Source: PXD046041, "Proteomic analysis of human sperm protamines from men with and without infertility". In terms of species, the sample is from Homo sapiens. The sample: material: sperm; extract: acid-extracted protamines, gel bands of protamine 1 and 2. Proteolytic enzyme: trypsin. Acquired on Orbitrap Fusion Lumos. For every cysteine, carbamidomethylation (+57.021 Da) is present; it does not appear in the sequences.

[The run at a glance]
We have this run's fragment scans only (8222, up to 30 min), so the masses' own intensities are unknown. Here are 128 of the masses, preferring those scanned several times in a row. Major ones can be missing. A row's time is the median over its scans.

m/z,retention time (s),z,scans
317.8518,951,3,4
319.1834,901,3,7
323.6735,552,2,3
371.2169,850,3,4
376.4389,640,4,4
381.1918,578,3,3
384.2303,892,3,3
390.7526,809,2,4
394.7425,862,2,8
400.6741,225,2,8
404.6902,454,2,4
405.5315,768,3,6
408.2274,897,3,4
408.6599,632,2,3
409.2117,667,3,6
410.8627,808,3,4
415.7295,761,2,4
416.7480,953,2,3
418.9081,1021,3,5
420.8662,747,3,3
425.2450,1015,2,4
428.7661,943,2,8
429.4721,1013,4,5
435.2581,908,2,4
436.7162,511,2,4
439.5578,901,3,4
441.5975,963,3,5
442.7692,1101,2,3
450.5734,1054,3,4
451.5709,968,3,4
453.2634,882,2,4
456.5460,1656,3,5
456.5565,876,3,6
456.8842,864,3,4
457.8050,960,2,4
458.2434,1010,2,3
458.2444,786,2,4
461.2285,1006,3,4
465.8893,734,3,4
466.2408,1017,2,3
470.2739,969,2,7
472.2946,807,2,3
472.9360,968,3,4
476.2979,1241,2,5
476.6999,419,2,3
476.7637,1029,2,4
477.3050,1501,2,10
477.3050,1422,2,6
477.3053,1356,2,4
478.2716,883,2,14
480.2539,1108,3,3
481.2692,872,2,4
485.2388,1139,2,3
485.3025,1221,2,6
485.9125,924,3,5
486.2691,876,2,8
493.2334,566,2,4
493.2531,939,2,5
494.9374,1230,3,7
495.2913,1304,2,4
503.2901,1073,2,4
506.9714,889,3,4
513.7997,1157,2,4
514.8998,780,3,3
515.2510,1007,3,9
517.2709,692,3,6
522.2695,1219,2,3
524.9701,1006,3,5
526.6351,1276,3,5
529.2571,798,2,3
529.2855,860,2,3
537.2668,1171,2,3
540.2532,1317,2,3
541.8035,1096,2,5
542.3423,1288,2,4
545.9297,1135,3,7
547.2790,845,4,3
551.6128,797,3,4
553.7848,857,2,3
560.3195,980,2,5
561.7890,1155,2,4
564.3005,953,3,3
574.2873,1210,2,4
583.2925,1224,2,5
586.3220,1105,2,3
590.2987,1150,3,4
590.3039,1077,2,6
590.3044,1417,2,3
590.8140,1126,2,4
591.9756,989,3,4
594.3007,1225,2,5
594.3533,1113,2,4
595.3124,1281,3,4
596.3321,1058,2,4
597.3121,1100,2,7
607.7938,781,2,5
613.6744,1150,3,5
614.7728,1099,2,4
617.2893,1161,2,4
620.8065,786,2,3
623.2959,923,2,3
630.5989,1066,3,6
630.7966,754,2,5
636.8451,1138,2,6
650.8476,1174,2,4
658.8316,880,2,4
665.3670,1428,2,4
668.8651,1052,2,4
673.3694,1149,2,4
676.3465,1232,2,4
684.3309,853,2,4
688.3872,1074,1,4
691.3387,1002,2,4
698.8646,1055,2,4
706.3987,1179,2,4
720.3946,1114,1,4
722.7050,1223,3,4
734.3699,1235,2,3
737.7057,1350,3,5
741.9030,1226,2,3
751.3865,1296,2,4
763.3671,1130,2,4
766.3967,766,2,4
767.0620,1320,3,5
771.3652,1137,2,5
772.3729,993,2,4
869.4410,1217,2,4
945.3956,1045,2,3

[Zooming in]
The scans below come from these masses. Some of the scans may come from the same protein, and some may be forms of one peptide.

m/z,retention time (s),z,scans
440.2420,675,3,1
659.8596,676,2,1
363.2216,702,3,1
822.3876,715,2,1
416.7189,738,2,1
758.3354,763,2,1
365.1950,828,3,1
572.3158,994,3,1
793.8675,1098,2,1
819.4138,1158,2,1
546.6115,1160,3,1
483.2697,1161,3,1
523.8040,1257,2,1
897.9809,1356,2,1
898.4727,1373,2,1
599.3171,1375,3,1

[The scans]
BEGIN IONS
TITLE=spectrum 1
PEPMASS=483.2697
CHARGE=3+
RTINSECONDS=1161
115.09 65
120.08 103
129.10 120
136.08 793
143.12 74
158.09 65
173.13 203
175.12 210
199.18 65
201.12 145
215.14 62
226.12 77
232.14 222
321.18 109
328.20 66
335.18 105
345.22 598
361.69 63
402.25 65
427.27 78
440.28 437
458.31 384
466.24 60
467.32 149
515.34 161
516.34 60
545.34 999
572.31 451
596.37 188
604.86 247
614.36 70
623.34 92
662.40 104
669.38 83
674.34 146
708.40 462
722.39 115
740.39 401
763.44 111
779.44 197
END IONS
Marked peaks: {"y5": 545.34, "immonium Y": 136.08, "y3": 345.22, "y6": 708.40, "b6": 572.31, "b8": 740.39, "y4": 458.31, "y2": 232.14, "y1": 175.12, "internal SI-CO": 173.13, "y7": 779.44, "internal SI": 201.12, "b8-H2O": 722.39, "b7^2": 335.18, "internal GPA": 226.12, "y3-NH3": 328.20, "y1-NH3": 158.09, "b8-H2O^2": 361.69}
Top candidate: TGKDLGPAYSILGR
Confidence in the match: 0.99
Other possibilities: none close
Source protein: Ciliary microtubule associated protein 1A (CIMAP1A, Q96PU9)

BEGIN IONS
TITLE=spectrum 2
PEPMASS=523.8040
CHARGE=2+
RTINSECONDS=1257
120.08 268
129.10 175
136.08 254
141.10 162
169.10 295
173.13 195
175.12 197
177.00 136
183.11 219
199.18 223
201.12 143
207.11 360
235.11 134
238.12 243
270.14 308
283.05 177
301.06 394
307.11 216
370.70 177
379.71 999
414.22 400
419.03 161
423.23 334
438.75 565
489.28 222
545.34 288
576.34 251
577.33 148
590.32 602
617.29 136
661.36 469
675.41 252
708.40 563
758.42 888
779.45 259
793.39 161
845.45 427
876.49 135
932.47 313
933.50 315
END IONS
Against scan 1, the neutral mass is about 401.19 Da lighter. Shared peaks include scan 1's y1, y5, y6 and y7.
Marked peaks: {"y8^2": 438.75, "y6": 708.40, "y5": 545.34, "y7": 779.45, "immonium Y": 136.08, "y1": 175.12, "y8": 876.49}
Top candidate: LGPAYSILGR
Confidence in the match: 0.99
Other possibilities: none close
Source protein: Ciliary microtubule associated protein 1A (CIMAP1A, Q96PU9)

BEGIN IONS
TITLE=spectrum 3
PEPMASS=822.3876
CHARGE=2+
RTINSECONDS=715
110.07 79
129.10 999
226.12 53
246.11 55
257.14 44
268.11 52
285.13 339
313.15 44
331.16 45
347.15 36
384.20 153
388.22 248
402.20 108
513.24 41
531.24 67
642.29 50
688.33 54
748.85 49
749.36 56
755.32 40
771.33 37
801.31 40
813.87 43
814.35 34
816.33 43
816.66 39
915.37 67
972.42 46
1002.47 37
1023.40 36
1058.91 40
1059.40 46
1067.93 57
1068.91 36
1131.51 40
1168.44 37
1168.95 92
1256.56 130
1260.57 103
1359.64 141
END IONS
Marked peaks: {"y1-H2O": 129.10, "b2": 285.13, "y4": 388.22, "b3": 384.20, "y13": 1359.64, "b11": 1256.56, "y12": 1260.57, "immonium H": 110.07, "y14^2+i": 749.36, "y7": 688.33, "b5": 642.29, "y14^2": 748.85, "a2": 257.14, "parent-NH3^2": 813.87, "b4": 513.24, "y11": 1131.51, "b6": 771.33, "y10": 1002.47}
Top candidate: FHVEEEGKGQDPSGK
Confidence in the match: 0.99
Other possibilities: none close
Source protein: Phosphoglycerate kinase 2 (PGK2, P07205)

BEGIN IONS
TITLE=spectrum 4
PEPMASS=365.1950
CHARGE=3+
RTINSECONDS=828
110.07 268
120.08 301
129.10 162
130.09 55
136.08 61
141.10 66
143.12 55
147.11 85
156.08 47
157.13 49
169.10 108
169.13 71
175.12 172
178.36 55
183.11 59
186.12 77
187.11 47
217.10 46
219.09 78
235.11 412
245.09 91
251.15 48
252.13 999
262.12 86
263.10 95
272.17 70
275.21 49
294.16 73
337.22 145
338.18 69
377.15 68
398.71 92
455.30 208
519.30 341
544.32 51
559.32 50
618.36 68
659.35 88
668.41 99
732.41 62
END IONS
Marked peaks: {"y4": 519.30, "immonium F": 120.08, "y4-CH4SO": 455.30, "y1-H2O": 129.10, "y6-CH4SO": 668.41, "y1": 147.11, "y5": 618.36, "y6": 732.41, "y1-NH3": 130.09, "y2": 275.21, "a2": 187.11}
Top candidate: VDFNVPM[Oxidation]KK
Confidence in the match: 0.99
Other possibilities: none close
Source protein: Phosphoglycerate kinase 2 (PGK2, P07205)

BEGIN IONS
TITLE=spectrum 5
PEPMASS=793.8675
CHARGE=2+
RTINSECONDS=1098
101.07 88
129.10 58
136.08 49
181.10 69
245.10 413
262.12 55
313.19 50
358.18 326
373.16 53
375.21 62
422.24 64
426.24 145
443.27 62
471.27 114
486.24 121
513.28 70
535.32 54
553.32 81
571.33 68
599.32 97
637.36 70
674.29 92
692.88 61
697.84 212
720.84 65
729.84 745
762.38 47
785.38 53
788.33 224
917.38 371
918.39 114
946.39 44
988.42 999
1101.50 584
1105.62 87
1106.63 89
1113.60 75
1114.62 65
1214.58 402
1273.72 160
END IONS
Marked peaks: {"y9": 988.42, "y13^2": 729.84, "y10": 1101.50, "internal PM[Oxidation]": 245.10, "y11": 1214.58, "y8": 917.38, "internal PM[Oxidation]L": 358.18, "y7": 788.33, "y13-CH4SO^2": 697.84, "y4": 426.24, "b5": 486.24, "internal PM[Oxidation]LL": 471.27, "b6": 599.32, "a2": 101.07, "y5": 513.28, "a6": 571.33, "y13-H2O^2": 720.84, "b5-CH4SO": 422.24, "b6-CH4SO": 535.32, "b4": 373.16}
Top candidate: GAPM[Oxidation]LLAEN[Deamidated]CSPGPR
Confidence in the match: 0.90
Other possibilities: GAP[Oxidation]MLLAEN[Deamidated]CSPGPR (0.05)
The fragments leave the site open.
Source protein: Ciliary microtubule associated protein 1A (CIMAP1A, Q96PU9)

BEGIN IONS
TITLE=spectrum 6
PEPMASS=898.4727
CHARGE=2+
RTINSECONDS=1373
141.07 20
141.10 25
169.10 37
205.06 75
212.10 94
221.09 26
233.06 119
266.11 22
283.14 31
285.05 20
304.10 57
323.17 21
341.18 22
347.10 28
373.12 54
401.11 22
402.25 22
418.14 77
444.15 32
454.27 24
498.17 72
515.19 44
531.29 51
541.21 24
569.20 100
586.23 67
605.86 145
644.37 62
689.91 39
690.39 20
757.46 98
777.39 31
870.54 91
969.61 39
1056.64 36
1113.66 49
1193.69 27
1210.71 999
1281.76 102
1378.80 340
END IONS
Marked peaks: none
Top candidate: no confident match

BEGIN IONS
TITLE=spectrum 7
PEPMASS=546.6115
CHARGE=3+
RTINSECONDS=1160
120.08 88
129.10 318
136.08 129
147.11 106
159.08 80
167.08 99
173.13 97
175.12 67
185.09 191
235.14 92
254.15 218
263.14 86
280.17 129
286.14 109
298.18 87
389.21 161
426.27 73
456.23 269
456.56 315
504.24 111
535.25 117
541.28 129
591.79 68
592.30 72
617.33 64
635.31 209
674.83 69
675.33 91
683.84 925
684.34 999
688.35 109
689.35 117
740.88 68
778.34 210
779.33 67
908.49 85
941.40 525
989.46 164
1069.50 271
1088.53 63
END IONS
Marked peaks: none
Top candidate: unknown

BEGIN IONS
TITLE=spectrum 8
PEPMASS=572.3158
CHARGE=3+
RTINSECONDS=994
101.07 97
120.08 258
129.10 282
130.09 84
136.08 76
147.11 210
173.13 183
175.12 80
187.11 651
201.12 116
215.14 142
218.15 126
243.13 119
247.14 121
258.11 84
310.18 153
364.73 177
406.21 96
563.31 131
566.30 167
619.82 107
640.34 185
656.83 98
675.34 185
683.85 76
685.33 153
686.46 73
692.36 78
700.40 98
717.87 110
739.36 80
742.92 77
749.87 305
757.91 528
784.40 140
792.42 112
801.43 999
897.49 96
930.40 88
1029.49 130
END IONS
Marked peaks: {"y14^2": 801.43, "y13^2": 757.91, "y1-H2O": 129.10, "y1": 147.11, "a2": 173.13, "b9": 1029.49, "b2": 201.12, "y14-H2O^2": 792.42, "y12^2": 700.40, "immonium Q": 101.07, "y1-NH3": 130.09, "y6": 686.46}
Top candidate: LSDEEREAVLQGLKK
Confidence in the match: 0.90
Other possibilities: none close
Source protein: Enkurin (ENKUR, Q8TC29)

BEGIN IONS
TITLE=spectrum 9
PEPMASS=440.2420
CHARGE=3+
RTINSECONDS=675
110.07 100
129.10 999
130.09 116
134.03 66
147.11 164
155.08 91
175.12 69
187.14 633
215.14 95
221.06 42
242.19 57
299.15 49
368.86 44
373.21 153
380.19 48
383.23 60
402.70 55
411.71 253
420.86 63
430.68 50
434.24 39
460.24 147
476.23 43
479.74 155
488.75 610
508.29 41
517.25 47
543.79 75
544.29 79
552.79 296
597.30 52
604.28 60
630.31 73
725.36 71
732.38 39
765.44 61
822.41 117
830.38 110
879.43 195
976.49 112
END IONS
Marked peaks: {"y1-H2O": 129.10, "a2": 187.14, "y10^2": 488.75, "y11^2": 552.79, "y8^2": 411.71, "y9": 879.43, "y1": 147.11, "y10-H2O^2": 479.74, "y3": 373.21, "y4": 460.24, "y8": 822.41, "y1-NH3": 130.09, "y10": 976.49, "immonium H": 110.07, "b2": 215.14, "internal PG": 155.08, "y11-H2O^2+i": 544.29, "y11-H2O^2": 543.79, "y7": 725.36, "internal LK": 242.19, "y8-H2O^2": 402.70, "y5": 597.30, "y5^2": 299.15, "internal PGPGA": 380.19, "internal PGPGAH": 517.25, "y11^3": 368.86, "parent-H2O^3": 434.24}
Top candidate: TLKPGPGAHSPEK
Confidence in the match: 0.99
Other possibilities: none close
Source protein: Ciliary microtubule associated protein 1A (CIMAP1A, Q96PU9)

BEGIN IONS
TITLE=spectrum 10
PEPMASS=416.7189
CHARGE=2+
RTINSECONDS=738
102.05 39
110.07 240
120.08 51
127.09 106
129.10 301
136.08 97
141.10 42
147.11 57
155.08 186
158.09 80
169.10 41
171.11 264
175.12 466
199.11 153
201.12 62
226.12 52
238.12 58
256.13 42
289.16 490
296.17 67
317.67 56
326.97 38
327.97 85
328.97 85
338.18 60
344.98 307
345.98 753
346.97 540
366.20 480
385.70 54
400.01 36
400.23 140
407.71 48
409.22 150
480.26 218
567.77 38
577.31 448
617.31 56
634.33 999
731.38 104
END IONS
Marked peaks: {"y6": 634.33, "y5^2": 289.16, "y7^2": 366.20, "y1": 175.12, "y5": 577.31, "a2": 171.11, "y4": 480.26, "internal PG": 155.08, "b2": 199.11, "y3": 409.22, "internal PG-CO": 127.09, "y7": 731.38, "immonium Y": 136.08, "y1-NH3": 158.09, "y2": 338.18, "b3-H2O": 238.12, "y6^2": 317.67, "y6-NH3": 617.31, "internal GPA": 226.12, "parent-H2O^2": 407.71, "internal PA-CO": 141.10, "b3": 256.13, "internal PA": 169.10}
Top candidate: TPGPAAYR
Confidence in the match: 0.99
Other possibilities: none close
Source protein: Ciliary microtubule associated protein 1A (CIMAP1A, Q96PU9)

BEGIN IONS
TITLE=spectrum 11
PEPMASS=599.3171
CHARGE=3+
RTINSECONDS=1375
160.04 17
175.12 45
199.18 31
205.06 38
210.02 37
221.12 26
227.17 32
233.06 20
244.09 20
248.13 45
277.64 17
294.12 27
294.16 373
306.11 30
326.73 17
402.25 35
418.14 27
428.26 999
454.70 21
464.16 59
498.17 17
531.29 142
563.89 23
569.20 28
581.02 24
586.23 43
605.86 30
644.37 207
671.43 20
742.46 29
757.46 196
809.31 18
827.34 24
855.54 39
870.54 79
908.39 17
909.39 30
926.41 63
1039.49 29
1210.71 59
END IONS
Marked peaks: {"y5": 644.37, "y6": 757.46, "y4": 531.29, "y7": 870.54, "b10": 926.41, "y11": 1210.71, "y1": 175.12, "b6": 586.23, "y3": 402.25, "b10-NH3": 909.39, "y11^2": 605.86, "b11": 1039.49, "b6-NH3": 569.20, "b4": 418.14, "b9": 827.34, "b9-H2O": 809.31, "b10-H2O": 908.39, "b5-NH3": 498.17}
Top candidate: ACAN[Deamidated]PAPGSVILLENLR
Confidence in the match: 0.70
Other possibilities: none close
Source protein: Phosphoglycerate kinase 2 (PGK2, P07205), if the peptide is right

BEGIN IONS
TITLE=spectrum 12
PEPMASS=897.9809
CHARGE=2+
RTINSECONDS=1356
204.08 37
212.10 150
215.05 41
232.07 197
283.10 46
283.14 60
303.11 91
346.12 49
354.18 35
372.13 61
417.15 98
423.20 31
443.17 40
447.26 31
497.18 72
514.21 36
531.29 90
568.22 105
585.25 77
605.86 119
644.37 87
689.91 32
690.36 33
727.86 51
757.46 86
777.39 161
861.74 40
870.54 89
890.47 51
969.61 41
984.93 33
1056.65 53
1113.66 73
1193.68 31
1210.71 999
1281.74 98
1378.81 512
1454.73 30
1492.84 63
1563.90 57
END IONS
Marked peaks: {"y11": 1210.71, "y13": 1378.81, "b2": 232.07, "internal NP": 212.10, "y11^2": 605.86, "b6-NH3": 568.22, "y12": 1281.74, "b4": 417.15, "b3": 303.11, "y4": 531.29, "y7": 870.54, "y5": 644.37, "y6": 757.46, "b6": 585.25, "y10": 1113.66, "b5-NH3": 497.18, "y14": 1492.84, "internal ANP": 283.14, "y15": 1563.90, "y9": 1056.65, "internal CAN": 346.12, "y8": 969.61, "internal CANP": 443.17, "a2": 204.08, "b5": 514.21, "internal ANPA": 354.18, "y13^2": 689.91, "y11-NH3": 1193.68}
Top candidate: ACANPAPGSVILLENLR
Confidence in the match: 0.99
Other possibilities: none close
Source protein: Phosphoglycerate kinase 2 (PGK2, P07205)

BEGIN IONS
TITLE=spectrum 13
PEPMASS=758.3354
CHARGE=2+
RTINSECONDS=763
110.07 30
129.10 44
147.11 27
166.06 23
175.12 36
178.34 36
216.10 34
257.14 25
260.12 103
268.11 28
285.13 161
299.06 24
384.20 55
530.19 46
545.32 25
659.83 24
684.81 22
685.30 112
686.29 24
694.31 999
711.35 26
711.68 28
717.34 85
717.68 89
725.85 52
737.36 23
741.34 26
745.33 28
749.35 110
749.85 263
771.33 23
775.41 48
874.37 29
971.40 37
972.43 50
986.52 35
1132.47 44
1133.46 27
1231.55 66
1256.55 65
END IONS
Against scan 3, the neutral mass is about 128.10 Da lighter. The peaks in common include that scan's b2, b3, b6 and b11. Shifted by that mass, divided by the ion's charge: scan 3's y12 to 1132.47 (y11 here), y13 to 1231.55 (y12 here), y14^2 to 684.81 (y13^2 here).
Marked peaks: {"b2": 285.13, "y3": 260.12, "y12": 1231.55, "b11": 1256.55, "b3": 384.20, "y11": 1132.47, "immonium H": 110.07, "a2": 257.14, "b6": 771.33, "y13^2": 684.81}
Top candidate: FHVEEEGKGQDPSG
Confidence in the match: 0.85
Other possibilities: none close
Source protein: Phosphoglycerate kinase 2 (PGK2, P07205)

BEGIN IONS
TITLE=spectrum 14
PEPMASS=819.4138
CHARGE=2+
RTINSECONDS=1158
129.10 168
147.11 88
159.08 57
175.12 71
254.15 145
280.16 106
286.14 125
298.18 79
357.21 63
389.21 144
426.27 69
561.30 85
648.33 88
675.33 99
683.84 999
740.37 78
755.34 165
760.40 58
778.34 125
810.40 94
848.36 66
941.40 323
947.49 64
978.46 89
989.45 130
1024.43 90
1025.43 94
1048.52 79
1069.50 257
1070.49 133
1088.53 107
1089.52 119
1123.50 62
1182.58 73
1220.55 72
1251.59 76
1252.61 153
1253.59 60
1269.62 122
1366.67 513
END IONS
Marked peaks: none
Top candidate: none found

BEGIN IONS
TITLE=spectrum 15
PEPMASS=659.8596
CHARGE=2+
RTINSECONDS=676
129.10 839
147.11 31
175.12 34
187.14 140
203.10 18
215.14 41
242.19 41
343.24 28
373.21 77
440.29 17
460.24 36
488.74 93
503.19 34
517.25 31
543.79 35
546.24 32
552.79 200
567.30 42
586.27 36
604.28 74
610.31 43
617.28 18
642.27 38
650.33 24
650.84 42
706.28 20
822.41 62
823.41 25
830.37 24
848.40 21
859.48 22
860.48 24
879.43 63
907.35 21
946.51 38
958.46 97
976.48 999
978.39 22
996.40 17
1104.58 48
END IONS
The same neutral mass as scan 9, in a different charge state and at about the same time. The peaks in common include scan 9's y1, y3, y4, y8, y9, y10, y10^2 and y11^2.
Marked peaks: {"y10": 976.48, "y1-H2O": 129.10, "y11^2": 552.79, "a2": 187.14, "y10-H2O": 958.46, "y10^2": 488.74, "y3": 373.21, "y9": 879.43, "y8": 822.41, "y11": 1104.58, "parent-H2O^2": 650.84, "b2": 215.14, "internal LK": 242.19, "b10": 946.51, "y4": 460.24, "y11-H2O^2": 543.79, "y1": 147.11, "internal PGPGAH": 517.25, "b3": 343.24, "y6-H2O": 650.33, "b9": 859.48, "b4": 440.29}
Top candidate: TLKPGPGAHSPEK
Confidence in the match: 0.99
Other possibilities: none close
Source protein: Ciliary microtubule associated protein 1A (CIMAP1A, Q96PU9)

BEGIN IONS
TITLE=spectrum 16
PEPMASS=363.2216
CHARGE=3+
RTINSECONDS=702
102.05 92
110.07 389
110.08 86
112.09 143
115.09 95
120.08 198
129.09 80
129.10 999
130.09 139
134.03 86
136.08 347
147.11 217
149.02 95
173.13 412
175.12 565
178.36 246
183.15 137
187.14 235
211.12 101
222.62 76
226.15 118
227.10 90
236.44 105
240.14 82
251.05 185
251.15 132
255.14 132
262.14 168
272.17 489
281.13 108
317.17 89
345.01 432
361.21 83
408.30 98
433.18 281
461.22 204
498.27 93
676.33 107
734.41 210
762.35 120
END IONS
Marked peaks: {"y1-H2O": 129.10, "immonium Y": 136.08, "y1": 147.11, "y6": 734.41, "y2": 262.14, "y1-NH3": 130.09, "b2": 226.15, "y3": 361.21}
Top candidate: KPKPIYVDK
Confidence in the match: 0.99
Other possibilities: none close
Source protein: Enkurin (ENKUR, Q8TC29)

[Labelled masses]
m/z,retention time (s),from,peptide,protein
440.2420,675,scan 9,TLKPGPGAHSPEK,CIMAP1A
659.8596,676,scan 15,TLKPGPGAHSPEK,CIMAP1A
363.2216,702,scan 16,KPKPIYVDK,ENKUR
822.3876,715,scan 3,FHVEEEGKGQDPSGK,PGK2
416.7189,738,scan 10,TPGPAAYR,CIMAP1A
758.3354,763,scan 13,FHVEEEGKGQDPSG,PGK2
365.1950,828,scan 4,VDFNVPM[Oxidation]KK,PGK2
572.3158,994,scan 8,LSDEEREAVLQGLKK,ENKUR
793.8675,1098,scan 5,GAPM[Oxidation]LLAEN[Deamidated]CSPGPR (site uncertain),CIMAP1A
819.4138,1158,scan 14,unassigned,-
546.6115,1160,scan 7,unassigned,-
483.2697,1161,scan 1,TGKDLGPAYSILGR,CIMAP1A
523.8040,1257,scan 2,LGPAYSILGR,CIMAP1A
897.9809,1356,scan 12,ACANPAPGSVILLENLR,PGK2
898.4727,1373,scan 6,unassigned,-
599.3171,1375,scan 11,ACAN[Deamidated]PAPGSVILLENLR (uncertain),"PGK2, if the peptide is right"

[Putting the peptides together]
- Scans 1, 2, 5, 9, 10 and 15: 5 peptides of Ciliary microtubule associated protein 1A (CIMAP1A, Q96PU9). These scans cover residues 55-69, 79-92, 179-186 and 213-225 of its 254 residues.
- Scans 3, 4, 12 and 13: 4 peptides of Phosphoglycerate kinase 2 (PGK2, P07205). These scans cover residues 23-31 and 107-138 of its 417 residues. Scan 11 may belong here too.
- Scans 8 and 16: 2 peptides of Enkurin (ENKUR, Q8TC29). These scans cover residues 120-128 and 188-202 of its 256 residues.